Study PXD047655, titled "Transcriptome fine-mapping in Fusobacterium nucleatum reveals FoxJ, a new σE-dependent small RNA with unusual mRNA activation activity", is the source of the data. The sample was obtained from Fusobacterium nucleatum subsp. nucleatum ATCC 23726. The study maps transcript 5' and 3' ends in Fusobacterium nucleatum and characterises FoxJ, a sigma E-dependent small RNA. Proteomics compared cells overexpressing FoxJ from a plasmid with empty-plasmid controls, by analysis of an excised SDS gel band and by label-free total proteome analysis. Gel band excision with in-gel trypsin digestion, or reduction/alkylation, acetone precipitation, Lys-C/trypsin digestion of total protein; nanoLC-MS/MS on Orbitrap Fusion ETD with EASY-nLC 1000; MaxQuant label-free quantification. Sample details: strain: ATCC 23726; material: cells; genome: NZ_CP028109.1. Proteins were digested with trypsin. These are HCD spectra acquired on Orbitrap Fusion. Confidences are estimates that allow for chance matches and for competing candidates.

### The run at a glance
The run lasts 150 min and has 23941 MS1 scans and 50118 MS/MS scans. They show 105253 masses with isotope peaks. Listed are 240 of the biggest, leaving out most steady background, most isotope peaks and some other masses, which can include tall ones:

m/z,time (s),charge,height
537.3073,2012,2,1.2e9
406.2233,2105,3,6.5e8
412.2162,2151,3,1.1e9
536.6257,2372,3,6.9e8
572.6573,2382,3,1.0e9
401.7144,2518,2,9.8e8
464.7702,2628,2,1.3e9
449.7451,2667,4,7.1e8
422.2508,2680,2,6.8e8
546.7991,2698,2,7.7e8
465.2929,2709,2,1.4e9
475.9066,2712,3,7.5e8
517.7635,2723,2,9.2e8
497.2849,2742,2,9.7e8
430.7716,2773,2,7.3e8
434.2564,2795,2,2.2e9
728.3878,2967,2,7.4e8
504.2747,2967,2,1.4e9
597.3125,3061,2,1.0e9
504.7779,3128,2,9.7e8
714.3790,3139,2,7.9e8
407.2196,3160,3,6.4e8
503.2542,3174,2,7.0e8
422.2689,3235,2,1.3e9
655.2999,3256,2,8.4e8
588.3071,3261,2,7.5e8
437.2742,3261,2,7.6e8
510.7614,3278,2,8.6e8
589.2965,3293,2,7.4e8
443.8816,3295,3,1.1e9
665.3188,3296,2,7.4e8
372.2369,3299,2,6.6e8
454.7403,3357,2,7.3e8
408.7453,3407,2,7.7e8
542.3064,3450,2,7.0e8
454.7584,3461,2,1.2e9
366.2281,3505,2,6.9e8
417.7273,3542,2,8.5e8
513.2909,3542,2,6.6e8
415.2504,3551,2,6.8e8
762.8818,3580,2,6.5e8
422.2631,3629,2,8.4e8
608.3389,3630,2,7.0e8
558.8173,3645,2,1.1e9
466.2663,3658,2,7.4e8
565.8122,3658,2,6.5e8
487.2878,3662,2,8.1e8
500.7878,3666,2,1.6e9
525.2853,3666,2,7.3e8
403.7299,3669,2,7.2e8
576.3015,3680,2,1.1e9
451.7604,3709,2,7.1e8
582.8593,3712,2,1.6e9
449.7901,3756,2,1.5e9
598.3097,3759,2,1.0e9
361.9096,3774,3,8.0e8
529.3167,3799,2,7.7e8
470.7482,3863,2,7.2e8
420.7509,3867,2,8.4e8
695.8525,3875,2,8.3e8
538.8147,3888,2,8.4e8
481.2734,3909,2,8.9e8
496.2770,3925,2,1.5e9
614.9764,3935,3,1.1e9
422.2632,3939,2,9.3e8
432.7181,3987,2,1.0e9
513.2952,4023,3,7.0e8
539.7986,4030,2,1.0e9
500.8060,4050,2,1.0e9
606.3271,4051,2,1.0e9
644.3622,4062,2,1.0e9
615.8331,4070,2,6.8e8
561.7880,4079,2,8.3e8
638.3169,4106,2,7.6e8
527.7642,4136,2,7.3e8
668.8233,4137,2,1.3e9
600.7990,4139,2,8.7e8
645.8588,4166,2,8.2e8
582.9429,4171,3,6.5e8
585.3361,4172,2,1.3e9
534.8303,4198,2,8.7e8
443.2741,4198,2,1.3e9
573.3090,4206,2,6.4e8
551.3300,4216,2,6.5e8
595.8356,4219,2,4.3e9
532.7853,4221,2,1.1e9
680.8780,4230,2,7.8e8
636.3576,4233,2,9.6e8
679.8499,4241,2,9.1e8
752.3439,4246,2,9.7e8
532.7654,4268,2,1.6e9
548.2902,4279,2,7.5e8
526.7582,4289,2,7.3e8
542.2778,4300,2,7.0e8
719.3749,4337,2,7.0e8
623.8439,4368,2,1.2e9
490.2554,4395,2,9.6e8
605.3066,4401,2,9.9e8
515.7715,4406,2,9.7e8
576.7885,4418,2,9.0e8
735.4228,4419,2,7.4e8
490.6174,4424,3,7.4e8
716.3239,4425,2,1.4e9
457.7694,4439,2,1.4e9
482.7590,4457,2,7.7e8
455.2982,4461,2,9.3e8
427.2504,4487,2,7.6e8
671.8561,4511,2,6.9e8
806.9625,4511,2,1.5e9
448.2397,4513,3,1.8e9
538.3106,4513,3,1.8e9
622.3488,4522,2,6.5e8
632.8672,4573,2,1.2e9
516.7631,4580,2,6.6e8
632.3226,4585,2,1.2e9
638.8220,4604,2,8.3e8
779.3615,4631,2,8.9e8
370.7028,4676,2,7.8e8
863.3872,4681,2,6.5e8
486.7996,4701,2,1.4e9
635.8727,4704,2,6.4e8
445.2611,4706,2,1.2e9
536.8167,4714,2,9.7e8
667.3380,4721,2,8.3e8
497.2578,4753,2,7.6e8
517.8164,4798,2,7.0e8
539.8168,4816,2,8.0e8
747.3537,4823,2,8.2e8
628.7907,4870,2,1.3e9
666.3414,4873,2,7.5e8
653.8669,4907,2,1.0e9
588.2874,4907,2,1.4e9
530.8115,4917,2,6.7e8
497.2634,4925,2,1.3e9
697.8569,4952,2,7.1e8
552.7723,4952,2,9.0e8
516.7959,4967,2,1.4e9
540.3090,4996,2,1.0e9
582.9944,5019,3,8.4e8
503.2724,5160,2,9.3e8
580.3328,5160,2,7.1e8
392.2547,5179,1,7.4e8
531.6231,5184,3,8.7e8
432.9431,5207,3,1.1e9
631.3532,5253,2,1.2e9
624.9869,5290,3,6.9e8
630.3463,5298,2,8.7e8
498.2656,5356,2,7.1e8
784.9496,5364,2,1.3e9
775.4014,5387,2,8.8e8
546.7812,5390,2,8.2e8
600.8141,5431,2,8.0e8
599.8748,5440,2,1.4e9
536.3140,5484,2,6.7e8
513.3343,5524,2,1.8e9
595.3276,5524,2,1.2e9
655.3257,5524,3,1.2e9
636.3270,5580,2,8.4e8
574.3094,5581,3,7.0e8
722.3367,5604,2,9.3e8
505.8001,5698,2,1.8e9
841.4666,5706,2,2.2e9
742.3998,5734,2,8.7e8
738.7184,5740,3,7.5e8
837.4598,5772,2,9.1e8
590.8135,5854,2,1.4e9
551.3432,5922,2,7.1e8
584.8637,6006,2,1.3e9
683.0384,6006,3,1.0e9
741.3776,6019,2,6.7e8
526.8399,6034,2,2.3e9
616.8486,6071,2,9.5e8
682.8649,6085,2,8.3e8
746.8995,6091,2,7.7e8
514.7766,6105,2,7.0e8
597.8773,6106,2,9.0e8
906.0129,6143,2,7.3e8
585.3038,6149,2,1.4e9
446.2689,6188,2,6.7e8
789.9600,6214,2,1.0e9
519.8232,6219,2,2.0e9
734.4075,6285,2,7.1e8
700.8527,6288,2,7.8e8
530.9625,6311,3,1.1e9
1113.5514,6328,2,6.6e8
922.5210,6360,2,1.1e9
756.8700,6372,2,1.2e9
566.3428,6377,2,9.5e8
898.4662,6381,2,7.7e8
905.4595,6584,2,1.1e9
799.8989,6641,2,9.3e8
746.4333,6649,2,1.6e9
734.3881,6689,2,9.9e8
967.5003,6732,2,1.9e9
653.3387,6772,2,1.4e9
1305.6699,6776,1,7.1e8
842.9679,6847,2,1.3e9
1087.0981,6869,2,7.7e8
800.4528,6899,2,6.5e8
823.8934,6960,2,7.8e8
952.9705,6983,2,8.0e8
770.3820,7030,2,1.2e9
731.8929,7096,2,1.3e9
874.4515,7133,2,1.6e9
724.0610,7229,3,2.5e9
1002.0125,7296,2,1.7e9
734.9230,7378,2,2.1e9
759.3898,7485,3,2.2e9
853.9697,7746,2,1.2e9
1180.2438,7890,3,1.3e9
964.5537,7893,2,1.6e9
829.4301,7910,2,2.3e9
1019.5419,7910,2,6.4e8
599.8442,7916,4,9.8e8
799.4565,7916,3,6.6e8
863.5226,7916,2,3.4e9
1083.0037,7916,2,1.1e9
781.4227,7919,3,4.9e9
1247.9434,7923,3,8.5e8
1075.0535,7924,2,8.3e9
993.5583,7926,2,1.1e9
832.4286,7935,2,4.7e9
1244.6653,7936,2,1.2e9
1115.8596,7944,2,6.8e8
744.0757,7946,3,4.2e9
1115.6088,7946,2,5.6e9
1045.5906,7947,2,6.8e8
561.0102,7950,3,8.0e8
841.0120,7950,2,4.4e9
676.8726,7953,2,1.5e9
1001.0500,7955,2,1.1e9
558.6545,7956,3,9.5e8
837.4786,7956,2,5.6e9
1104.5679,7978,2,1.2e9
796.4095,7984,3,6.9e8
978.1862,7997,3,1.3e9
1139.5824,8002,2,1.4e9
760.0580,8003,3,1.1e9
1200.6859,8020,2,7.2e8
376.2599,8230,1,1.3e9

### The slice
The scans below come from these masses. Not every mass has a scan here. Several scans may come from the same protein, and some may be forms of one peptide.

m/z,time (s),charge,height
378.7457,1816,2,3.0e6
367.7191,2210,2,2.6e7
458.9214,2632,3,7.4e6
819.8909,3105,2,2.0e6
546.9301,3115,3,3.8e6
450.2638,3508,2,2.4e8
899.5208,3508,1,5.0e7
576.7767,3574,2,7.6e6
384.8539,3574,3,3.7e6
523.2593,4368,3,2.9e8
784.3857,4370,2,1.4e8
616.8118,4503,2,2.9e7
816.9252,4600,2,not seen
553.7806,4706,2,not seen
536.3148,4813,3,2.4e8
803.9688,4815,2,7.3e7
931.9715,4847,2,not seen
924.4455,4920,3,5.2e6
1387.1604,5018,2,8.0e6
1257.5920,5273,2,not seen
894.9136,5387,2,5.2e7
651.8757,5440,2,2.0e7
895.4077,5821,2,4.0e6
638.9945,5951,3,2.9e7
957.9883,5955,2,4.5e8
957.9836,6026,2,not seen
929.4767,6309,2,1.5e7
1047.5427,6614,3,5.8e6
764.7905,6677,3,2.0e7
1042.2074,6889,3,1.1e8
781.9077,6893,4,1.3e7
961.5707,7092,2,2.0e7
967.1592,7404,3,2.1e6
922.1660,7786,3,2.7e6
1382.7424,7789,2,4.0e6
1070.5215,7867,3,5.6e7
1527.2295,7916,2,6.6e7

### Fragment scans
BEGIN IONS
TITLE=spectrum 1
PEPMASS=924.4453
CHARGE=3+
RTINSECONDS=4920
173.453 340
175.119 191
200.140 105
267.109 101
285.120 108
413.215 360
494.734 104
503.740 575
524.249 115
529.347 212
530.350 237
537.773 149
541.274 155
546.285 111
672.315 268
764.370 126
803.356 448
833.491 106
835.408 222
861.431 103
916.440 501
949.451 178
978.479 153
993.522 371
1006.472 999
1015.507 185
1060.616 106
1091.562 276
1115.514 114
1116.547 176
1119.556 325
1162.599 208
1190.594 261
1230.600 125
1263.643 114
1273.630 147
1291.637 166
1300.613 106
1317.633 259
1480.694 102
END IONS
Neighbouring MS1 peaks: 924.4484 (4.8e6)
Interpretation: TRFTGSGGANGIATYSNTVIMMQHEK
Probability correct: 0.99
Fragment annotation:
267.109: int HE
413.215: y(3)
494.734: b(11)-H2O²⁺
503.740: b(11)²⁺
524.249: y(4)-NH3
541.274: y(4)
672.315: y(5)
764.370: b(8)
803.356: y(6)
835.408: b(9)
916.440: y(7)
949.451: b(10)
978.479: a(11)
1006.472: b(11)
1015.507: y(8)
1091.562: a(12)
1116.547: y(9)
1119.556: b(12)
1162.599: a(13)
1190.594: b(13)
1230.600: y(10)
1263.643: a(14)
1273.630: b(14)-H2O
1291.637: b(14)
1300.613: y(11)-NH3
1317.633: y(11)
1480.694: y(12)

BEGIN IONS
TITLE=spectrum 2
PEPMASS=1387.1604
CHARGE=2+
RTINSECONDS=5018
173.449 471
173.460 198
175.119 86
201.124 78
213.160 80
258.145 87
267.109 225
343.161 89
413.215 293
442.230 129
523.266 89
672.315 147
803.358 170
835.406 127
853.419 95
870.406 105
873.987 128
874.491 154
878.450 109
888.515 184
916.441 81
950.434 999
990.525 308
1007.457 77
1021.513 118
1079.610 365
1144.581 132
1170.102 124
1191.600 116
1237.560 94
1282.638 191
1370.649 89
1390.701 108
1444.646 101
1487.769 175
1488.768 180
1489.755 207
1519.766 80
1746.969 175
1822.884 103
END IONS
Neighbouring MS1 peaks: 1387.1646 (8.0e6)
Interpretation: TRFTGSGGAN(+0.98)GIATYSNTVIMMQHEK at M+1
Probability correct: 0.90
Fragment annotation:
258.145: y(2)-H2O
413.215: y(3)
523.266: y(4)-H2O
672.315: y(5)
803.358: y(6)
835.406: b(9)
870.406: b(18)-H2O²⁺
916.441: y(7)
950.434: b(10)
1007.457: b(11)
1822.884: y(16)

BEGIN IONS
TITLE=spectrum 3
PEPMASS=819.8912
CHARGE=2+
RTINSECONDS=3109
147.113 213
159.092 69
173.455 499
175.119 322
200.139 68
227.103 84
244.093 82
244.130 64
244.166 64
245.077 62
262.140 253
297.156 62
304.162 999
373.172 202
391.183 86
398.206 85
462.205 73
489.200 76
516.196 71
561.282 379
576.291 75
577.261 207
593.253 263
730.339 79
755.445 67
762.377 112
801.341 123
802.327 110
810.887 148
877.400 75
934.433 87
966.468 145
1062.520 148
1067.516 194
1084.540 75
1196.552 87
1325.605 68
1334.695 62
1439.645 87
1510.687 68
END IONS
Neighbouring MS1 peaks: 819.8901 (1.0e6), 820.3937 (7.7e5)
Interpretation: KANEETGFGKWEDK
Probability correct: 0.99
Fragment annotation:
147.113: y(1)
159.092: imm W
200.139: b(2)
244.093: int NE
244.130: y(2)-H2O
245.077: int ED
262.140: y(2)
297.156: b(3)-NH3
373.172: y(3)-H2O
391.183: y(3)
577.261: y(4)
730.339: b(7)
762.377: y(6)
810.887: prec-H2O²⁺
877.400: b(8)
934.433: b(9)
966.468: y(8)
1062.520: b(10)
1067.516: y(9)
1196.552: y(10)
1325.605: y(11)
1439.645: y(12)
1510.687: y(13)

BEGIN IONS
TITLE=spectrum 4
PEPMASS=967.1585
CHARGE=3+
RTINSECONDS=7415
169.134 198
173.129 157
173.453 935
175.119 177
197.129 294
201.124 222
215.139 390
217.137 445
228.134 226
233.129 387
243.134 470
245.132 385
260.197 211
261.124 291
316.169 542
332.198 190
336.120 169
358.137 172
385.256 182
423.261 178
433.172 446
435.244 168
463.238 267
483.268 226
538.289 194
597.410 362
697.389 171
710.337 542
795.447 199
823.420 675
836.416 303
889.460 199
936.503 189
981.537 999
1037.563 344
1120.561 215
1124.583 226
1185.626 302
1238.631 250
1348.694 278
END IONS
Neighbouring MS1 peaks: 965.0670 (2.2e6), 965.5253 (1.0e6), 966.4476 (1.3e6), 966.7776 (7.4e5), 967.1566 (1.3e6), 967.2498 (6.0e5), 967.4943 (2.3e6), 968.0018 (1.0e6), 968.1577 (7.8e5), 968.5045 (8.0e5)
Interpretation: MIAFIGGAQINPYGDLNSTIIGDDYIK
Probability correct: 0.99
Fragment annotation:
217.137: a(2)
228.134: int IGG
245.132: b(2)
260.197: y(2)
316.169: b(3)
332.198: int IAF
336.120: int YGD
423.261: y(3)
433.172: int PYGD
435.244: a(4)
463.238: b(4)
538.289: y(4)
710.337: y(6)
823.420: y(7)
889.460: b(9)
936.503: y(8)
1037.563: y(9)
1124.583: y(10)
1238.631: y(11)

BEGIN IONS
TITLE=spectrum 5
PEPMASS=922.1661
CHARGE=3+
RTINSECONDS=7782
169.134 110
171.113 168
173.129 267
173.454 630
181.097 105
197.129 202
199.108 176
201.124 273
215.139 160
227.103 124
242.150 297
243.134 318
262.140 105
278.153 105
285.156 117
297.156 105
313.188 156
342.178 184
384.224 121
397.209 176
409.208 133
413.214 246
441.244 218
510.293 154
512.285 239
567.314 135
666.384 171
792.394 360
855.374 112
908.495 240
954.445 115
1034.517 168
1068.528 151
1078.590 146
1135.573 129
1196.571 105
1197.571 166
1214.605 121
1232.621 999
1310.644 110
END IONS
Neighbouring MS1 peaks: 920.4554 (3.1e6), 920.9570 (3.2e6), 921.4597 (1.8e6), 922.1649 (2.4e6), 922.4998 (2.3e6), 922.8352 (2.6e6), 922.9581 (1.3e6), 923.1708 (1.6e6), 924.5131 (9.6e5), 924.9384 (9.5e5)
Interpretation: AAVAAGAPEGLIGVIEIPTIEGTNELMK
Probability correct: 0.90
Fragment annotation:
171.113: int AV
181.097: int PT-H2O
197.129: int TI-H2O
199.108: int PT
215.139: int TI
227.103: int PE
242.150: b(3)
243.134: int IE
278.153: y(2)
297.156: int AGAP
313.188: b(4)
384.224: b(5)
397.209: int PEGL
441.244: b(6)
510.293: int PEGLI
512.285: b(7)
567.314: int PEGLIG
792.394: y(7)
908.495: b(11)
1034.517: y(9)
1078.590: b(13)
1135.573: y(10)
1214.605: y(11)-H2O
1232.621: y(11)

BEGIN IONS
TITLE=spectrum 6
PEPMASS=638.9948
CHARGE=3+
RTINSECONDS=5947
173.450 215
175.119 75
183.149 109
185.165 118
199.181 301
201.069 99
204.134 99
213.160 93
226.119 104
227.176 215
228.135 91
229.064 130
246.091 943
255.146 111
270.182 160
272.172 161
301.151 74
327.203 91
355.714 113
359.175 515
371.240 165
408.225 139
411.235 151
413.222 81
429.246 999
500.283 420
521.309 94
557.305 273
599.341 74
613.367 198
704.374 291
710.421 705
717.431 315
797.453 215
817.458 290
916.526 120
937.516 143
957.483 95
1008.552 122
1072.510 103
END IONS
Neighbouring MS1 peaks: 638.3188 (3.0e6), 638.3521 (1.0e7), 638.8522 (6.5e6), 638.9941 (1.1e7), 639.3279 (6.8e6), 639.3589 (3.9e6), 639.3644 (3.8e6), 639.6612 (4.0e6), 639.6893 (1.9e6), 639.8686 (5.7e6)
Interpretation: LIVESGLMDC(+57.02)SPIEVPR
Probability correct: 0.99
Fragment annotation:
175.119: y(1)
199.181: a(2)
227.176: b(2)
255.146: y(2)-NH3
272.172: y(2)
355.714: y(6)²⁺
371.240: y(3)
500.283: y(4)
599.341: b(6)
613.367: y(5)
710.421: y(6)
797.453: y(7)
957.483: y(8)
1072.510: y(9)
Likely interfering peptide: GVLAGYPVINFK, charge 2, m/z 639.37; its peaks: b(3) 270.182, y(3) 408.225, y(4) 521.309, y(6) 717.431, y(8) 937.516, y(9) 1008.552

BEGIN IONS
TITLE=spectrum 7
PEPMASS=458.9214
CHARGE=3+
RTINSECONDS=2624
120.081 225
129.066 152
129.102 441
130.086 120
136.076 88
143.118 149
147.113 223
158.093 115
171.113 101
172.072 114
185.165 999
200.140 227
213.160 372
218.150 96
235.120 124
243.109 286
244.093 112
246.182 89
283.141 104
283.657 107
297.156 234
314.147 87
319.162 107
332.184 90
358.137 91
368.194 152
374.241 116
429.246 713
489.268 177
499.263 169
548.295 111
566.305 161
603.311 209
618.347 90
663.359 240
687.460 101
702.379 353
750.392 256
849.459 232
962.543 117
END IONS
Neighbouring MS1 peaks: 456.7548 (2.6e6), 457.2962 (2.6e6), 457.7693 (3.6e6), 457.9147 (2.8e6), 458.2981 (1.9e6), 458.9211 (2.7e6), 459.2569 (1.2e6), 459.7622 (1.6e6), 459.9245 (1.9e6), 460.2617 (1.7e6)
Interpretation: AGNAVIVSPHPNAK
Probability correct: 0.99
Fragment annotation:
129.066: b(2)
129.102: y(1)-H2O
130.086: y(1)-NH3
147.113: y(1)
200.140: y(2)-H2O
218.150: y(2)
243.109: b(3)
283.141: int PNA
283.657: y(5)²⁺
314.147: b(4)
332.184: y(6)²⁺
429.246: y(4)
566.305: y(5)
663.359: y(6)
750.392: y(7)
849.459: y(8)
962.543: y(9)

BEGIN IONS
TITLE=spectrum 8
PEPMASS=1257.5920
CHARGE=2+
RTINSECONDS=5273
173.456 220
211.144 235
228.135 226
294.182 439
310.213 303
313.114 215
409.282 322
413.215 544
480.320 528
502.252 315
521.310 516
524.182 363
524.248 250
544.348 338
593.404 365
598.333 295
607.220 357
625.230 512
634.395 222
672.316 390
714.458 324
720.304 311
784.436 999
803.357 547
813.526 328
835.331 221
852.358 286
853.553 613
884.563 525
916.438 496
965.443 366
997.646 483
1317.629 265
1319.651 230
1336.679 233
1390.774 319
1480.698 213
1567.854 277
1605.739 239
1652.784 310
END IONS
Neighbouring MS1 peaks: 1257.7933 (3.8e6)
Relative to scan 1, the neutral mass is about 257.14 Da lighter. The peaks in common include scan 1's y(3), y(5), y(6), y(7), y(11) and y(12).
Interpretation: FTGSGGANGIATYSNTVIMMQHEK
Probability correct: 0.90
Fragment annotation:
413.215: y(3)
524.248: y(4)-NH3
672.316: y(5)
803.357: y(6)
916.438: y(7)
1317.629: y(11)
1480.698: y(12)
1652.784: y(14)

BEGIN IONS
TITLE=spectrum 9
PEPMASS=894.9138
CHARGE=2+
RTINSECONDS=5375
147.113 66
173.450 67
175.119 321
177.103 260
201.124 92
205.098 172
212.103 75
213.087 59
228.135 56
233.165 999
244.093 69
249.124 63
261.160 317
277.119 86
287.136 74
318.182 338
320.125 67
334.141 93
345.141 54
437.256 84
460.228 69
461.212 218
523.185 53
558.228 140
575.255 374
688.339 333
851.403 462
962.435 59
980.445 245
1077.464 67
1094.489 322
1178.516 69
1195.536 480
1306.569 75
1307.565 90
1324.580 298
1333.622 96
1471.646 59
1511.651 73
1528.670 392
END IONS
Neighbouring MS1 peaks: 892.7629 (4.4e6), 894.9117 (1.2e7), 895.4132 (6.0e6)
Interpretation: FIGFETNEYLNGNDR
Probability correct: 0.99
Fragment annotation:
175.119: y(1)
177.103: int GF-CO
205.098: int GF
228.135: int LN
233.165: a(2)
244.093: int NE
249.124: int FE-CO
261.160: b(2)
277.119: int FE
318.182: b(3)
334.141: int GFE
345.141: int ETN
461.212: y(4)
558.228: y(5)-NH3
575.255: y(5)
688.339: y(6)
851.403: y(7)
962.435: y(8)-H2O
980.445: y(8)
1077.464: y(9)-NH3
1094.489: y(9)
1178.516: y(10)-NH3
1195.536: y(10)
1306.569: y(11)-H2O
1307.565: y(11)-H2O+i
1324.580: y(11)
1471.646: y(12)
1511.651: y(13)-NH3
1528.670: y(13)

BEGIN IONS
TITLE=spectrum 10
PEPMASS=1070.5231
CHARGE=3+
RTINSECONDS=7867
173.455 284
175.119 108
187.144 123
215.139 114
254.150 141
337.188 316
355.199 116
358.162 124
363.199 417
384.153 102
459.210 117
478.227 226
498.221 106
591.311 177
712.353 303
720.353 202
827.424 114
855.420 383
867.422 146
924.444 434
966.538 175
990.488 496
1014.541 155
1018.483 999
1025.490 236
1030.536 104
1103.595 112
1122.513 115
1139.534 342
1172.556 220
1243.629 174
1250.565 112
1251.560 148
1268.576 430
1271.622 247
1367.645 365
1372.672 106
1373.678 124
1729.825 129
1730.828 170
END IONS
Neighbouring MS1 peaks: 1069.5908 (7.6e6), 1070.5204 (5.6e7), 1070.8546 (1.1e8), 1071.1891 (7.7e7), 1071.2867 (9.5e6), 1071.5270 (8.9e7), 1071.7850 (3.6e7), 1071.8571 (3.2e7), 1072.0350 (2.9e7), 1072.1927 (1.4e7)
Interpretation: RMYLAGYYPGVTIEDIVENTGFEIDTSR
Probability correct: 0.99
Fragment annotation:
175.119: y(1)
187.144: int TI-CO
215.139: int TI
254.150: int PGV
355.199: int PGVT
358.162: int IED
363.199: y(3)
384.153: int GYY
459.210: int TIED
478.227: y(4)
591.311: y(5)
720.353: y(6)
827.424: a(7)
855.420: b(7)
867.422: y(7)
924.444: y(8)
990.488: a(8)
1018.483: b(8)
1025.490: y(9)
1122.513: y(10)-NH3
1139.534: y(10)
1172.556: b(10)
1243.629: a(11)
1250.565: y(11)-H2O
1251.560: y(11)-NH3
1268.576: y(11)
1271.622: b(11)
1367.645: y(12)
1372.672: b(12)
1373.678: b(12)+i
1729.825: b(15)
1730.828: b(15)+i

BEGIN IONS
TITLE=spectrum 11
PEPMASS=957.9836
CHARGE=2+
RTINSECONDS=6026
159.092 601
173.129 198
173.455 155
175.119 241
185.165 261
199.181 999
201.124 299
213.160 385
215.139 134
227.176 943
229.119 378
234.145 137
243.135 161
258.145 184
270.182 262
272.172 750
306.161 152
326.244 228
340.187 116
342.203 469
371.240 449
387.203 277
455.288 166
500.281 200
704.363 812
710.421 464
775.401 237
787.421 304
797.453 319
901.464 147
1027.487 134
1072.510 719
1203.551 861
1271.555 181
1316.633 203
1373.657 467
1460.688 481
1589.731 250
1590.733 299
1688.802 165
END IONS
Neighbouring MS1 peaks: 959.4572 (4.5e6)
Same neutral mass as scan 6, in a different charge state. Recurring here: scan 6's b(2), y(1), y(2), y(3), y(4), y(6), y(7) and y(9).
Interpretation: LIVESGLMDC(+57.02)SPIEVPR
Probability correct: 0.99
Fragment annotation:
175.119: y(1)
185.165: int IV-CO
199.181: a(2)
201.124: int VE-CO
213.160: int IV
215.139: int IE-CO
227.176: b(2)
229.119: int VE
243.135: int IE
258.145: int SGL
272.172: y(2)
326.244: b(3)
340.187: int PIE
342.203: int IVE
371.240: y(3)
455.288: b(4)
500.281: y(4)
710.421: y(6)
797.453: y(7)
1072.510: y(9)
1203.551: y(10)
1316.633: y(11)
1373.657: y(12)
1460.688: y(13)
1589.731: y(14)
1590.733: y(14)+i
1688.802: y(15)

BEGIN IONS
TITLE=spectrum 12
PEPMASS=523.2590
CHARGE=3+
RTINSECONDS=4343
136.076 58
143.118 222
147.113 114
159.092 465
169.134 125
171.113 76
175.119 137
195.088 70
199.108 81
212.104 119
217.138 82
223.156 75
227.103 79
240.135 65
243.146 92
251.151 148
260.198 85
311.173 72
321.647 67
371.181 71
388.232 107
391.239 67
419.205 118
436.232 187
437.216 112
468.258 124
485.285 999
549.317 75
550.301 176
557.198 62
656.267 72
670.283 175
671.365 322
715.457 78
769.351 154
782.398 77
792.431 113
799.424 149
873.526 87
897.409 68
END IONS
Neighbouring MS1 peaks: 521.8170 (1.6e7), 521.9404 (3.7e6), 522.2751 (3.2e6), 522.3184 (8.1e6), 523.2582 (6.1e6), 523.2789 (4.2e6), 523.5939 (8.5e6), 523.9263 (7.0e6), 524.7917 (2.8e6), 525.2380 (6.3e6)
Interpretation: LMGHC(+57.02)AVQWPNVR
Probability correct: 0.99
Fragment annotation:
143.118: int AV-CO
159.092: imm W
171.113: int AV
175.119: y(1)
195.088: int GH
212.104: int PN
217.138: a(2)
243.146: y(4)²⁺
311.173: int PNV
388.232: y(3)
468.258: y(4)-NH3
485.285: y(4)
670.283: b(6)
671.365: y(5)
769.351: b(7)
782.398: y(6)-NH3
799.424: y(6)
897.409: b(8)

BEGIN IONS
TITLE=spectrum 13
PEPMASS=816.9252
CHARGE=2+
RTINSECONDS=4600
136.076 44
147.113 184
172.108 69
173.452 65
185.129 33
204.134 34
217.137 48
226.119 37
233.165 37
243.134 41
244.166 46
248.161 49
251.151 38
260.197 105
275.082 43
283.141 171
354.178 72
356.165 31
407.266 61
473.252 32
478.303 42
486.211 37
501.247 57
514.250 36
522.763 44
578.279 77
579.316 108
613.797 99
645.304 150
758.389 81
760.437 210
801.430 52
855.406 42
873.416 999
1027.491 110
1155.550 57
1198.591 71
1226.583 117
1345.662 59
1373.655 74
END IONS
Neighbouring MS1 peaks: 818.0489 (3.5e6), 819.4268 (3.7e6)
Interpretation: MIREDIDPGQAFIK
Probability correct: 0.99
Fragment annotation:
147.113: y(1)
217.137: a(2)
260.197: y(2)
283.141: int PGQ
354.178: int PGQA
407.266: y(3)
478.303: y(4)
501.247: int PGQAF
514.250: b(9)²⁺
578.279: b(10)²⁺
613.797: b(11)²⁺
645.304: b(5)
758.389: b(6)
760.437: y(7)
855.406: b(7)-H2O
873.416: b(7)
1027.491: b(9)
1155.550: b(10)
1198.591: a(11)
1226.583: b(11)
1345.662: a(12)
1373.655: b(12)

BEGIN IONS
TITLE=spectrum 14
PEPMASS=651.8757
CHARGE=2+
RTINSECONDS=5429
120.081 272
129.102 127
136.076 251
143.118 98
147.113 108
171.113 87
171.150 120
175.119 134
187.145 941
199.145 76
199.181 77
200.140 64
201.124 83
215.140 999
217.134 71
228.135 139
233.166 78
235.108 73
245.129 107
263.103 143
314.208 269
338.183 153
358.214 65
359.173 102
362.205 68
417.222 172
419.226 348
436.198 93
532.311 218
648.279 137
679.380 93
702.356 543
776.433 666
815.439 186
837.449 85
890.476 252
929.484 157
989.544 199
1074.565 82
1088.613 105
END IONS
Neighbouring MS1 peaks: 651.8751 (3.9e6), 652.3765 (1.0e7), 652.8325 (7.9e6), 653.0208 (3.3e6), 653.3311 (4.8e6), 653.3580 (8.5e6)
Interpretation: TLVVNPFIGGSAK
Probability correct: 0.99
Fragment annotation:
120.081: imm F
129.102: y(1)-H2O
143.118: int IG-CO
147.113: y(1)
171.113: int IG
171.150: int VV-CO
187.145: a(2)
199.145: int VV
200.140: y(2)-H2O
201.124: y(2)-NH3
215.140: b(2)
217.134: int PF-CO
228.135: int IGG
245.129: int PF
314.208: b(3)
358.214: int PFI
359.173: int NPF
362.205: y(4)
419.226: y(5)
532.311: y(6)
679.380: y(7)
776.433: y(8)
890.476: y(9)
989.544: y(10)
1088.613: y(11)

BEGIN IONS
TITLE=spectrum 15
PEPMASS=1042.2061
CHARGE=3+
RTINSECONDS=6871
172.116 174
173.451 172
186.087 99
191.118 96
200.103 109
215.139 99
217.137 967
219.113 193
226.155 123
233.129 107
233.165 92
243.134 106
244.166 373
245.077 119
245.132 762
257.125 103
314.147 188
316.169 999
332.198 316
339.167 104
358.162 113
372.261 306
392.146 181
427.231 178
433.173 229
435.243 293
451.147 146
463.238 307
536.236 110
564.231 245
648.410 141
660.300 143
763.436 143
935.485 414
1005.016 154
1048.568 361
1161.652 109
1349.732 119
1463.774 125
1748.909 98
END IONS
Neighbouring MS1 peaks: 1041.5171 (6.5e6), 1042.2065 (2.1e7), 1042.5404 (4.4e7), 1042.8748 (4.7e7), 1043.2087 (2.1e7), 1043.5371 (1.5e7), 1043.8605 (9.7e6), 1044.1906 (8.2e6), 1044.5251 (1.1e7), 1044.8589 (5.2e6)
Against scan 4, this peptide measures about 225.14 Da heavier. Recurring here: scan 4's b(2), b(3) and b(4). Moved by the same mass: that scan's y(3) to 648.410 (y(5) here), y(4) to 763.436 (y(6) here), y(6) to 935.485 (y(8) here), y(7) to 1048.568 (y(9) here), y(8) to 1161.652 (y(10) here).
Interpretation: MIAFIGGAQINPYGDLNSTIIGDDYIKPK
Probability correct: 0.99
Fragment annotation:
186.087: int GGA
191.118: int AF-CO
200.103: int AQ
215.139: int TI
217.137: a(2)
219.113: int AF
226.155: y(2)-H2O
244.166: y(2)
245.132: b(2)
257.125: int GAQ
314.147: int GGAQ
316.169: b(3)
332.198: int IAF
372.261: y(3)
427.231: int AQIN
433.173: int PYGD
435.243: a(4)
451.147: int GDDY
463.238: b(4)
648.410: y(5)
660.300: int PYGDLN
763.436: y(6)
935.485: y(8)
1005.016: y(18)²⁺
1048.568: y(9)
1161.652: y(10)
1349.732: y(12)
1463.774: y(13)
1748.909: y(16)

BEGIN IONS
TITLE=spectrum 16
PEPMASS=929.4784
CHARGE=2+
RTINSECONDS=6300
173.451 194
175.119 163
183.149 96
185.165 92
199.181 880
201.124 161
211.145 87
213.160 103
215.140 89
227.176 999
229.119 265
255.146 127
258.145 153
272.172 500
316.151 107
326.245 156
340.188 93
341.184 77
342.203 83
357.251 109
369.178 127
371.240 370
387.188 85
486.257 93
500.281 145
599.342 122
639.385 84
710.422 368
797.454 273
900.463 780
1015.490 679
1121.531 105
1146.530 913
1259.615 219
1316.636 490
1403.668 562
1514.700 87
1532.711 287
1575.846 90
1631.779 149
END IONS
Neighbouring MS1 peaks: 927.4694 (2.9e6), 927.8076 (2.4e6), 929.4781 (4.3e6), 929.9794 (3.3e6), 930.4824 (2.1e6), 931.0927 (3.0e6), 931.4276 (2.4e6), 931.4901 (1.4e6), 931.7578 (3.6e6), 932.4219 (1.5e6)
Relative to scan 11, this peptide measures about 57.01 Da lighter. The peaks in common include that scan's b(2), b(3), y(1), y(2), y(3), y(4), y(6) and y(7). Moved by the same mass: scan 11's y(9) to 1015.490, y(10) to 1146.530, y(11) to 1259.615, y(12) to 1316.636, y(13) to 1403.668.
Interpretation: LIVESGLMDCSPIEVPR
Probability correct: 0.99
Fragment annotation:
175.119: y(1)
183.149: int PI-CO
185.165: int IV-CO
199.181: a(2)
201.124: int VE-CO
211.145: int PI
213.160: int IV
227.176: b(2)
229.119: int VE
255.146: y(2)-NH3
258.145: int SGL
272.172: y(2)
316.151: int VES
326.245: b(3)
340.188: int PIE
342.203: int IVE
371.240: y(3)
387.188: int ESGL
500.281: y(4)
599.342: b(6)
710.422: y(6)
797.454: y(7)
900.463: y(8)
1015.490: y(9)
1146.530: y(10)
1259.615: y(11)
1316.636: y(12)
1403.668: y(13)
1514.700: y(14)-H2O
1532.711: y(14)
1631.779: y(15)

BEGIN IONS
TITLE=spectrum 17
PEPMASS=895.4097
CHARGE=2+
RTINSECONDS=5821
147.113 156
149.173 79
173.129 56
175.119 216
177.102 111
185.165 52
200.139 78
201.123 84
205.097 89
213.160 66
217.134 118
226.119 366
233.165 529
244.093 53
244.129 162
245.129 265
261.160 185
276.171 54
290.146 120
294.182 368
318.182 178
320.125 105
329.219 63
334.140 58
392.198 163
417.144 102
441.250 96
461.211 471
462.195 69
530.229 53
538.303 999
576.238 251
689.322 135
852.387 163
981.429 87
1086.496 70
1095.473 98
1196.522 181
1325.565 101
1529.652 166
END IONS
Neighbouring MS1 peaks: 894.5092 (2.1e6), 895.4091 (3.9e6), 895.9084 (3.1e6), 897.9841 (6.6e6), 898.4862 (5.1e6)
Compared with scan 9, the neutral mass is about 0.99 Da heavier. The peaks in common include that scan's b(2), b(3), y(1) and y(4). Shifted by that mass: that scan's y(5) to 576.238, y(6) to 689.322, y(7) to 852.387, y(8) to 981.429, y(9) to 1095.473.
Interpretation: FIGFETNEYLN(+0.98)GNDR
Probability correct: 0.75
Alternative assignments: FIGFETNEYLNGN(+0.98)DR (0.20)
The peaks do not settle the modification site.
Fragment annotation for the leading candidate:
175.119: y(1)
177.102: int GF-CO
205.097: int GF
233.165: a(2)
244.093: int NE
261.160: b(2)
290.146: y(2)
318.182: b(3)
334.140: int GFE
461.211: y(4)
576.238: y(5)
689.322: y(6)
852.387: y(7)
981.429: y(8)
1095.473: y(9)
1196.522: y(10)
1325.565: y(11)
1529.652: y(13)

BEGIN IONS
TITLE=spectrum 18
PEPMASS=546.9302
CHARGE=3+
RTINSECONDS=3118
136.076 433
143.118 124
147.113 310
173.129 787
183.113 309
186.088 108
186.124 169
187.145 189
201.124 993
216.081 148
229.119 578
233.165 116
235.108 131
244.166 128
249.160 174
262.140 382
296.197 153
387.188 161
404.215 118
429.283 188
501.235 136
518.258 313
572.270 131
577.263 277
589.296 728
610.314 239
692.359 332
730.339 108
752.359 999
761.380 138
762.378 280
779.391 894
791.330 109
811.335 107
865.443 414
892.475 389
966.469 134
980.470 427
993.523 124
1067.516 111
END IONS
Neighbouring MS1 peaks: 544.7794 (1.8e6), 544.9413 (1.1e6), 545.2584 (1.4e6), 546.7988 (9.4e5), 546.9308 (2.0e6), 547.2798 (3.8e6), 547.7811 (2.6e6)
Same neutral mass as scan 3, at another charge and at about the same time. The peaks in common include that scan's b(7), y(1), y(2), y(4), y(6), y(8) and y(9).
Interpretation: KANEETGFGKWEDK
Probability correct: 0.99
Fragment annotation:
147.113: y(1)
183.113: b(2)-NH3
262.140: y(2)
572.270: b(5)
577.263: y(4)
730.339: b(7)
762.378: y(6)
966.469: y(8)
1067.516: y(9)
Likely interfering peptide: IDIYANQEK, charge 2, m/z 547.28; its peaks: b(2) 229.119, y(3) 404.215, y(4) 518.258, y(5) 589.296, y(6) 752.359, y(7) 865.443, y(8) 980.470

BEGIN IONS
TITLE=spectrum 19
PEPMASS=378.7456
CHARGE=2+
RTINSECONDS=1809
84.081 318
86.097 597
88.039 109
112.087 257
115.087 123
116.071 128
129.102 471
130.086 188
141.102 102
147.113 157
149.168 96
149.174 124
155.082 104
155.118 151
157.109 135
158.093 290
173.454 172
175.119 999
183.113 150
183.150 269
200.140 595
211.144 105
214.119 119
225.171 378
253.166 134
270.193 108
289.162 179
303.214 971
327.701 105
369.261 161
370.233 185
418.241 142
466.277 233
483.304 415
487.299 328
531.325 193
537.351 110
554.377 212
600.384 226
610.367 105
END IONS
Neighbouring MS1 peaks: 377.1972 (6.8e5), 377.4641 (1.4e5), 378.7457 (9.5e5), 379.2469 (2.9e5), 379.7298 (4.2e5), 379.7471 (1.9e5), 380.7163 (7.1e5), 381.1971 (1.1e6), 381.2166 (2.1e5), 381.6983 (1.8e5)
Interpretation: RVAVGVR
Probability correct: 0.95
Fragment annotation:
112.087: imm R-NH3
157.109: y(1)-H2O
158.093: y(1)-NH3
175.119: y(1)
370.233: prec-NH3²⁺
466.277: b(5)-NH3
483.304: b(5)
600.384: y(6)

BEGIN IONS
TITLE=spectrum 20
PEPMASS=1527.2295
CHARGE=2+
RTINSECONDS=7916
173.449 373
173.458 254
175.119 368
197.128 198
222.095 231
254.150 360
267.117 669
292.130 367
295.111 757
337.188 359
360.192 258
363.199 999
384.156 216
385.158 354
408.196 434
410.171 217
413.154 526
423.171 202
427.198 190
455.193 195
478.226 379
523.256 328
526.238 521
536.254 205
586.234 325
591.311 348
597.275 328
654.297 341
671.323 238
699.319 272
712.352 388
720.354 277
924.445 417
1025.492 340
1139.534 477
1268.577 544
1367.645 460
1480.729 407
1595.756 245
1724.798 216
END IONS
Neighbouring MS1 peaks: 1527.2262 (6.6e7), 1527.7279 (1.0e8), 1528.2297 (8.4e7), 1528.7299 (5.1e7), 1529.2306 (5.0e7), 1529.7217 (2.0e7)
Compared with scan 10, this peptide measures about 156.10 Da lighter. Shared peaks include that scan's y(4), y(5), y(6), y(8), y(9), y(10), y(11) and y(12). Shifted by that mass: scan 10's b(7) to 699.319 (b(6) here).
Interpretation: MYLAGYYPGVTIEDIVENTGFEIDTSR
Probability correct: 0.99
Fragment annotation:
175.119: y(1)
254.150: int PGV
267.117: a(2)
292.130: int AGY
295.111: b(2)
363.199: y(3)
384.156: int GYY
408.196: b(3)
455.193: int AGYY
478.226: y(4)
536.254: b(5)
591.311: y(5)
671.323: a(6)
699.319: b(6)
720.354: y(6)
924.445: y(8)
1025.492: y(9)
1139.534: y(10)
1268.577: y(11)
1367.645: y(12)
1480.729: y(13)
1595.756: y(14)
1724.798: y(15)

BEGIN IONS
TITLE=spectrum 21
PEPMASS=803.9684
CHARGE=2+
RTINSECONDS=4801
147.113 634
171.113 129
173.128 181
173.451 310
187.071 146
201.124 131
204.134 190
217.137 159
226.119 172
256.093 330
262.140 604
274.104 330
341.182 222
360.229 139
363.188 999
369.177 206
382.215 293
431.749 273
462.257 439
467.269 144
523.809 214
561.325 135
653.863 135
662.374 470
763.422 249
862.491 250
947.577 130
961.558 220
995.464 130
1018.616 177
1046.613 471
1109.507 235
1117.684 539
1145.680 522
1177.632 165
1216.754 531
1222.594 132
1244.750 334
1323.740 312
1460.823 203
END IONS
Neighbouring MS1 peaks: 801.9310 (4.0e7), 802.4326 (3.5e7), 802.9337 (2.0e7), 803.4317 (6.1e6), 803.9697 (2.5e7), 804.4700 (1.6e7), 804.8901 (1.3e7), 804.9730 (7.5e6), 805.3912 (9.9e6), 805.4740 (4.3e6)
Interpretation: LGLPGNRGPLAVVTDK
Probability correct: 0.99
Fragment annotation:
147.113: y(1)
171.113: b(2)
173.128: int VT-CO
201.124: int VT
262.140: y(2)
363.188: y(3)
431.749: b(9)²⁺
462.257: y(4)
523.809: b(11)²⁺
561.325: y(5)
653.863: y(13)-NH3²⁺
662.374: y(13)²⁺
862.491: b(9)
1018.616: a(11)
1046.613: b(11)
1117.684: a(12)
1145.680: b(12)
1216.754: a(13)
1244.750: b(13)
1323.740: y(13)
1460.823: b(15)
Likely interfering peptide: ADSIINSNMNMTLGK, charge 2, m/z 804.89; its peaks: b(2) 187.071, y(2) 204.134, b(3) 274.104, y(9) 995.464, y(10) 1109.507, y(11) 1222.594

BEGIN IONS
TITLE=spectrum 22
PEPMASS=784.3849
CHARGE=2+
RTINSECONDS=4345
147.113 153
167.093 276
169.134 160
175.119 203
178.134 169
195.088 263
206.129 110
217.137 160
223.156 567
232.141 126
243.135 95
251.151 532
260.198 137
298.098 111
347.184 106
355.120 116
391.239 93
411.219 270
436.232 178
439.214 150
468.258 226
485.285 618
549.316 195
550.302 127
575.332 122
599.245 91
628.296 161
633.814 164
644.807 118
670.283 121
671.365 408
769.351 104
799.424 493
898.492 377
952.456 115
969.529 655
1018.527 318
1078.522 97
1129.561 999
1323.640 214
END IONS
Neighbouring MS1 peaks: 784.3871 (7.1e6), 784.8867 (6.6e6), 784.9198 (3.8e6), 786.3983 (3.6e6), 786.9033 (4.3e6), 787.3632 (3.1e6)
Same neutral mass as scan 12, at another charge and at about the same time. Shared peaks include scan 12's b(6), b(7), y(1), y(4), y(5) and y(6).
Interpretation: LMGHC(+57.02)AVQWPNVR
Probability correct: 0.99
Fragment annotation:
167.093: int GH-CO
175.119: y(1)
195.088: int GH
217.137: a(2)
298.098: int HC(+57.02)
355.120: int GHC(+57.02)
411.219: a(4)
439.214: b(4)
468.258: y(4)-NH3
485.285: y(4)
599.245: b(5)
633.814: y(10)²⁺
670.283: b(6)
671.365: y(5)
769.351: b(7)
799.424: y(6)
898.492: y(7)
969.529: y(8)
1129.561: y(9)
1323.640: y(11)

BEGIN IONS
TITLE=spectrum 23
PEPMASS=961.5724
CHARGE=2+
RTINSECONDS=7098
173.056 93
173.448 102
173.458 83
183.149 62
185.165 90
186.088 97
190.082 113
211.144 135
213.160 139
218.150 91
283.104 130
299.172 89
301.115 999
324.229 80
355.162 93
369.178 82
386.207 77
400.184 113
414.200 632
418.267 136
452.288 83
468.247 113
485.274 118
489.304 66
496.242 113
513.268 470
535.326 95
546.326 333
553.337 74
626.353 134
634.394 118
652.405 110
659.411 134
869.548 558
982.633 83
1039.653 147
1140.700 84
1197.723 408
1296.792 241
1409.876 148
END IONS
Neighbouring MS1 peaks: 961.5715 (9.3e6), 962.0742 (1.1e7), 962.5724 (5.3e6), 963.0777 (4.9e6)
Interpretation: DGQIVIVGTGLPLIGATVAK
Probability correct: 0.99
Fragment annotation:
173.056: b(2)
183.149: int LP-CO
185.165: int IV-CO
186.088: int GQ
211.144: int LP
213.160: int IV
218.150: y(2)
283.104: b(3)-H2O
299.172: int GQI
301.115: b(3)
324.229: int LPL
386.207: a(4)
414.200: b(4)
418.267: y(4)
452.288: int PLIGA
485.274: a(5)
489.304: y(5)
496.242: b(5)-NH3
513.268: b(5)
546.326: y(6)
553.337: int PLIGAT
626.353: b(6)
659.411: y(7)
869.548: y(9)
982.633: y(10)
1039.653: y(11)
1140.700: y(12)
1197.723: y(13)
1296.792: y(14)
1409.876: y(15)

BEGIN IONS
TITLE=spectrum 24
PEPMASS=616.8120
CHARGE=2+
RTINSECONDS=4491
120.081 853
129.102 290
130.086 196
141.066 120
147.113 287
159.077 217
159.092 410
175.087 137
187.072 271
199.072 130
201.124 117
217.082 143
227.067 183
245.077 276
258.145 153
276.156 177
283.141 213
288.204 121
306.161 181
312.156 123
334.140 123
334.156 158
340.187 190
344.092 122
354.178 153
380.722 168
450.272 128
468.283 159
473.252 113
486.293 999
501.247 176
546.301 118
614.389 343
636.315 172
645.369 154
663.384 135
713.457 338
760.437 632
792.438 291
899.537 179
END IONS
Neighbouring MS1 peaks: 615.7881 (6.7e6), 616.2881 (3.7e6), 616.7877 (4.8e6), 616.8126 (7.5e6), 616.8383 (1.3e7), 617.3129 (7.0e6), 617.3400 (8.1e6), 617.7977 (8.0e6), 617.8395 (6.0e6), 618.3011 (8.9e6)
Against scan 13, the neutral mass is about 400.23 Da lighter. Recurring here: scan 13's y(1) and y(7). Moved by the same mass: scan 13's b(5) to 245.077 (b(2) here).
Interpretation: EDIDPGQAFIK
Probability correct: 0.90
Fragment annotation:
120.081: imm F
129.102: y(1)-H2O
130.086: y(1)-NH3
147.113: y(1)
217.082: a(2)
227.067: b(2)-H2O
245.077: b(2)
283.141: int PGQ
354.178: int PGQA
380.722: y(7)²⁺
501.247: int PGQAF
663.384: y(6)
760.437: y(7)
Likely interfering peptide: GEFWVKPLEK, charge 2, m/z 616.84; its peaks: b(2) 187.072, y(2) 276.156, b(3) 334.140, y(4) 486.293, y(5) 614.389, y(6) 713.457, y(7) 899.537

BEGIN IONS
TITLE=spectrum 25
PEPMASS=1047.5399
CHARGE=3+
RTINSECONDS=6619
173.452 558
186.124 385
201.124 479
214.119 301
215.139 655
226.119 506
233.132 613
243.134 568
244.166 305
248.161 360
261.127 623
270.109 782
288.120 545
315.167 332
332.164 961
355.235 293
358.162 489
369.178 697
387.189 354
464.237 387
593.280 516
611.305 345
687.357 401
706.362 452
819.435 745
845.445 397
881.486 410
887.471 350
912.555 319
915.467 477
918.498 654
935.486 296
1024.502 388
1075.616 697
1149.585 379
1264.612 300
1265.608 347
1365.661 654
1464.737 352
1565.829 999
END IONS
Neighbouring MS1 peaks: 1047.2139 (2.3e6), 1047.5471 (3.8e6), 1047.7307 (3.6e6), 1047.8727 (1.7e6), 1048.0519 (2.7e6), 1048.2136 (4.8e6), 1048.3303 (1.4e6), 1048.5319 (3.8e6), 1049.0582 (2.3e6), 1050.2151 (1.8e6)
Compared with scan 15, the neutral mass is about 16.00 Da heavier. Shared peaks include scan 15's y(2) and y(8). Moved by the same mass: that scan's b(2) to 261.127, b(3) to 332.164.
Interpretation: M(+15.99)IAFIGGAQINPYGDLNSTIIGDDYIKPK
Probability correct: 0.60
Fragment annotation:
233.132: a(2)
244.166: y(2)
261.127: b(2)
332.164: b(3)
355.235: y(3)-NH3
706.362: b(7)
935.486: y(8)

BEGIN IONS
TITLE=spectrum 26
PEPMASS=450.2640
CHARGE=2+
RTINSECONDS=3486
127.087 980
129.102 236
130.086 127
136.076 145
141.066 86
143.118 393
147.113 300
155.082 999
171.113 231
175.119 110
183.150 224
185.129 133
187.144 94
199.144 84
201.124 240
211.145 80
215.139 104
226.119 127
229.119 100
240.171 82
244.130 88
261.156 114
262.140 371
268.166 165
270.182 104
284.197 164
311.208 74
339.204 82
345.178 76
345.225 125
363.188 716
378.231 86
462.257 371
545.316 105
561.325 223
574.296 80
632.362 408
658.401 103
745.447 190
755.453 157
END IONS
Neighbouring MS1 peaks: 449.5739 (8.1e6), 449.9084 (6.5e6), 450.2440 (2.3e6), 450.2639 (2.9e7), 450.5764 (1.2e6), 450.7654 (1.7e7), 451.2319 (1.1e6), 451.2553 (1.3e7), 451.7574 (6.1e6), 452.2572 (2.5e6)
Relative to scan 21, this peptide measures about 707.41 Da lighter. The peaks in common include scan 21's y(1), y(2), y(3), y(4) and y(5). Shifted by that mass: that scan's b(9) to 155.082 (b(2) here), b(11) to 339.204 (b(4) here).
Interpretation: GPLAVVTDK
Probability correct: 0.99
Fragment annotation:
127.087: a(2)
129.102: y(1)-H2O
130.086: y(1)-NH3
143.118: int AV-CO
147.113: y(1)
155.082: b(2)
171.113: int AV
183.150: int PL-CO
185.129: int LA
199.144: int VV
201.124: int VT
211.145: int PL
240.171: a(3)
244.130: y(2)-H2O
262.140: y(2)
268.166: b(3)
270.182: int AVV
284.197: int LAV
311.208: a(4)
339.204: b(4)
345.178: y(3)-H2O
363.188: y(3)
462.257: y(4)
561.325: y(5)
632.362: y(6)
745.447: y(7)

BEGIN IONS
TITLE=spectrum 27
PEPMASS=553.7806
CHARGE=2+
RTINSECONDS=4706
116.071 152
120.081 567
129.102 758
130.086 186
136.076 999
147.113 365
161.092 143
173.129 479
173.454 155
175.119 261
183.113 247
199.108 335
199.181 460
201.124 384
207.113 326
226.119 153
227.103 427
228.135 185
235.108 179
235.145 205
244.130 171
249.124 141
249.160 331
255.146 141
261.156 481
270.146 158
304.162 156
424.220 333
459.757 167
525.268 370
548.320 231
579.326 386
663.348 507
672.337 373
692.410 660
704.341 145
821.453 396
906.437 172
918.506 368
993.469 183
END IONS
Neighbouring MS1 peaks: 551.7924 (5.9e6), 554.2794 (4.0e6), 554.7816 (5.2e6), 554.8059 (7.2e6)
Interpretation: LSSFFTYNK
Probability correct: 0.99
Fragment annotation:
120.081: imm F
129.102: y(1)-H2O
130.086: y(1)-NH3
136.076: imm Y
147.113: y(1)
173.129: a(2)
183.113: b(2)-H2O
201.124: b(2)
207.113: int SF-CO
235.108: int SF
244.130: y(2)-NH3
249.124: int FT
261.156: y(2)
270.146: b(3)-H2O
424.220: y(3)
525.268: y(4)
672.337: y(5)
906.437: y(7)
993.469: y(8)

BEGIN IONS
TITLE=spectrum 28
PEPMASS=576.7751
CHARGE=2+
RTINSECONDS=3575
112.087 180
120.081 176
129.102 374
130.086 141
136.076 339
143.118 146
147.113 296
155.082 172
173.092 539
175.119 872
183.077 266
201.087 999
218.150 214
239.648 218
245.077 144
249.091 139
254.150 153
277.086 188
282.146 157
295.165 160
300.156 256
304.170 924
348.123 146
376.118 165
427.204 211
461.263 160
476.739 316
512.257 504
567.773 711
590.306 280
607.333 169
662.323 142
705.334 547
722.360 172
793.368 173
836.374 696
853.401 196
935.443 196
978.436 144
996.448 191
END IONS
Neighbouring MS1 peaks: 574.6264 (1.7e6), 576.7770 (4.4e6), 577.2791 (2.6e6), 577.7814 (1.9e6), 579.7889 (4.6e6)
Interpretation: EAVMDEFRR
Probability correct: 0.99
Fragment annotation:
112.087: imm R-NH3
120.081: imm F
173.092: a(2)
175.119: y(1)
183.077: b(2)-H2O
201.087: b(2)
245.077: int DE
282.146: b(3)-H2O
295.165: y(4)-H2O²⁺
300.156: b(3)
304.170: y(4)²⁺
376.118: int MDE
427.204: y(6)²⁺
461.263: y(3)-NH3
476.739: y(7)²⁺
512.257: y(8)²⁺
567.773: prec-H2O²⁺
590.306: y(4)-NH3
607.333: y(4)
705.334: y(5)-NH3
722.360: y(5)
836.374: y(6)-NH3
853.401: y(6)
935.443: y(7)-NH3
978.436: b(8)

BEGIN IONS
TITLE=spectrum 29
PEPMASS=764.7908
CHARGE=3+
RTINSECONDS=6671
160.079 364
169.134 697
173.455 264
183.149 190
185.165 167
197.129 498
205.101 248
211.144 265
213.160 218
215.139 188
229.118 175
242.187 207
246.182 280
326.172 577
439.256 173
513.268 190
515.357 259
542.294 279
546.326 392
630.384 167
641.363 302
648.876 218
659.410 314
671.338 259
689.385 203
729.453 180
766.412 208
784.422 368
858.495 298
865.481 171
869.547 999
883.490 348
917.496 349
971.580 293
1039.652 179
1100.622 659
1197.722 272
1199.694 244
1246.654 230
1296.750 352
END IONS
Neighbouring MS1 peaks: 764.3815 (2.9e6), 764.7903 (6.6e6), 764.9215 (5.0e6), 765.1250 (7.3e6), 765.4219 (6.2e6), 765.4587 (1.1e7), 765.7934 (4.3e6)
Relative to scan 23, this peptide measures about 370.22 Da heavier. Shared peaks include scan 23's y(6), y(7), y(9), y(11) and y(13). Shifted by that mass: scan 23's b(3) to 671.338 (b(6) here), b(4) to 784.422 (b(7) here), b(5) to 883.490 (b(8) here).
Interpretation: EIKDGQIVIVGTGLPLIGATVAK
Probability correct: 0.90
Fragment annotation:
215.139: a(2)
546.326: y(6)
659.410: y(7)
671.338: b(6)
766.412: b(7)-H2O
784.422: b(7)
865.481: b(8)-H2O
869.547: y(9)
883.490: b(8)
1039.652: y(11)
1197.722: y(13)

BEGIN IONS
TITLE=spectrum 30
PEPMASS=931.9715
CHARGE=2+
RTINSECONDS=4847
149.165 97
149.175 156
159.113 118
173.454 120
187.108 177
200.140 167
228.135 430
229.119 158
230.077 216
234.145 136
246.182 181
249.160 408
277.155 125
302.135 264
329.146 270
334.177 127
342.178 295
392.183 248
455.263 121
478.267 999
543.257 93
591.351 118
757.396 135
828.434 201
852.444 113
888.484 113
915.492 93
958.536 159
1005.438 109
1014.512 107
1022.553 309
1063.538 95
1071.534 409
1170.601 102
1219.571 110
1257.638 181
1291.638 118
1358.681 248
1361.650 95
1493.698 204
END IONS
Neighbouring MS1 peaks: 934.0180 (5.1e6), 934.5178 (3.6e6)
Interpretation: IDYITSVGWAGGPGGREK
Probability correct: 0.99
Fragment annotation:
229.119: b(2)
392.183: b(3)
757.396: y(8)
828.434: y(9)
1014.512: y(10)
1071.534: y(11)
1170.601: y(12)
1257.638: y(13)
1358.681: y(14)

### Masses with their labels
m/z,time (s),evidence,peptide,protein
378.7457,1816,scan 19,RVAVGVR,Acetaldehyde dehydrogenase (Acetylating) (D5RF33)
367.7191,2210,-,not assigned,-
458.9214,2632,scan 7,AGNAVIVSPHPNAK,Acetaldehyde dehydrogenase (Acetylating) (D5RF33)
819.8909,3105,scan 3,KANEETGFGKWEDK,Acetaldehyde dehydrogenase (Acetylating) (D5RF33)
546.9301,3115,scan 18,KANEETGFGKWEDK,Acetaldehyde dehydrogenase (Acetylating) (D5RF33)
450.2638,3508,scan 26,GPLAVVTDK,gctB
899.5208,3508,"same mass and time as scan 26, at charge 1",GPLAVVTDK,gctB
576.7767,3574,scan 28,EAVMDEFRR,Acetaldehyde dehydrogenase (Acetylating) (D5RF33)
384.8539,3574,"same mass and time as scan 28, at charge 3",EAVMDEFRR,Acetaldehyde dehydrogenase (Acetylating) (D5RF33)
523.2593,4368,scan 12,LMGHC(+57.02)AVQWPNVR,gctB
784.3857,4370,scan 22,LMGHC(+57.02)AVQWPNVR,gctB
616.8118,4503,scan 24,EDIDPGQAFIK,gctB
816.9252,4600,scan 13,MIREDIDPGQAFIK,gctB
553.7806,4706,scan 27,LSSFFTYNK,Heptosyltransferase (D5RFS8)
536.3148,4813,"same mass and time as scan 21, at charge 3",LGLPGNRGPLAVVTDK,gctB
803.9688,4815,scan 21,LGLPGNRGPLAVVTDK,gctB
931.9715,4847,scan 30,IDYITSVGWAGGPGGREK,gctB
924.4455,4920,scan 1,TRFTGSGGANGIATYSNTVIMMQHEK,gctB
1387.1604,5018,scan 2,TRFTGSGGAN(+0.98)GIATYSNTVIMMQHEK at M+1,gctB
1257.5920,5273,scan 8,FTGSGGANGIATYSNTVIMMQHEK,gctB
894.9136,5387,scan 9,FIGFETNEYLNGNDR,gctB
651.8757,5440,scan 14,TLVVNPFIGGSAK,Heptosyltransferase (D5RFS8)
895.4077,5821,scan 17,FIGFETNEYLN(+0.98)GNDR (site uncertain),gctB
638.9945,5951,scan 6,LIVESGLMDC(+57.02)SPIEVPR,gctB
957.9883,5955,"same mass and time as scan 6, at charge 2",LIVESGLMDC(+57.02)SPIEVPR,gctB
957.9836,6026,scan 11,LIVESGLMDC(+57.02)SPIEVPR,gctB
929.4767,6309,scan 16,LIVESGLMDCSPIEVPR,gctB
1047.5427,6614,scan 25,M(+15.99)IAFIGGAQINPYGDLNSTIIGDDYIKPK (uncertain),"gctB, if the peptide is right"
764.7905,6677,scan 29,EIKDGQIVIVGTGLPLIGATVAK,gctB
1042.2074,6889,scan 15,MIAFIGGAQINPYGDLNSTIIGDDYIKPK,gctB
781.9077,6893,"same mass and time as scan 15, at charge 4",MIAFIGGAQINPYGDLNSTIIGDDYIKPK,gctB
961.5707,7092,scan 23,DGQIVIVGTGLPLIGATVAK,gctB
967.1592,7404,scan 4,MIAFIGGAQINPYGDLNSTIIGDDYIK,gctB
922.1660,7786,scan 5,AAVAAGAPEGLIGVIEIPTIEGTNELMK,Acetaldehyde dehydrogenase (Acetylating) (D5RF33)
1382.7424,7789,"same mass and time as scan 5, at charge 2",AAVAAGAPEGLIGVIEIPTIEGTNELMK,Acetaldehyde dehydrogenase (Acetylating) (D5RF33)
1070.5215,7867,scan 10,RMYLAGYYPGVTIEDIVENTGFEIDTSR,gctB
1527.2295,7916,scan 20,MYLAGYYPGVTIEDIVENTGFEIDTSR,gctB

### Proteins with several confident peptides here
- Scans 1, 2, 4, 6, 8, 9, 10, 11, 12, 13, 15, 16, 17, 20, 21, 22, 23, 24, 26, 29 and 30: 16 peptides of Glutaconate CoA-transferase subunit B (gctB, D5RC24). These scans cover residues 21-43, 52-68, 75-157, 164-197, 208-235 and 249-262 of its 267 residues. Scan 25 may belong here too.
- Scans 3, 5, 7, 18, 19 and 28: 5 peptides of Acetaldehyde dehydrogenase (Acetylating) (HMPREF0397_1819, D5RF33). These scans cover residues 54-67, 130-143, 156-183, 260-268 and 439-445 of its 480 residues.
- Scans 14 and 27: 2 peptides of Heptosyltransferase (HMPREF0397_2063, D5RFS8). These scans cover residues 108-116 and 178-190 of its 339 residues.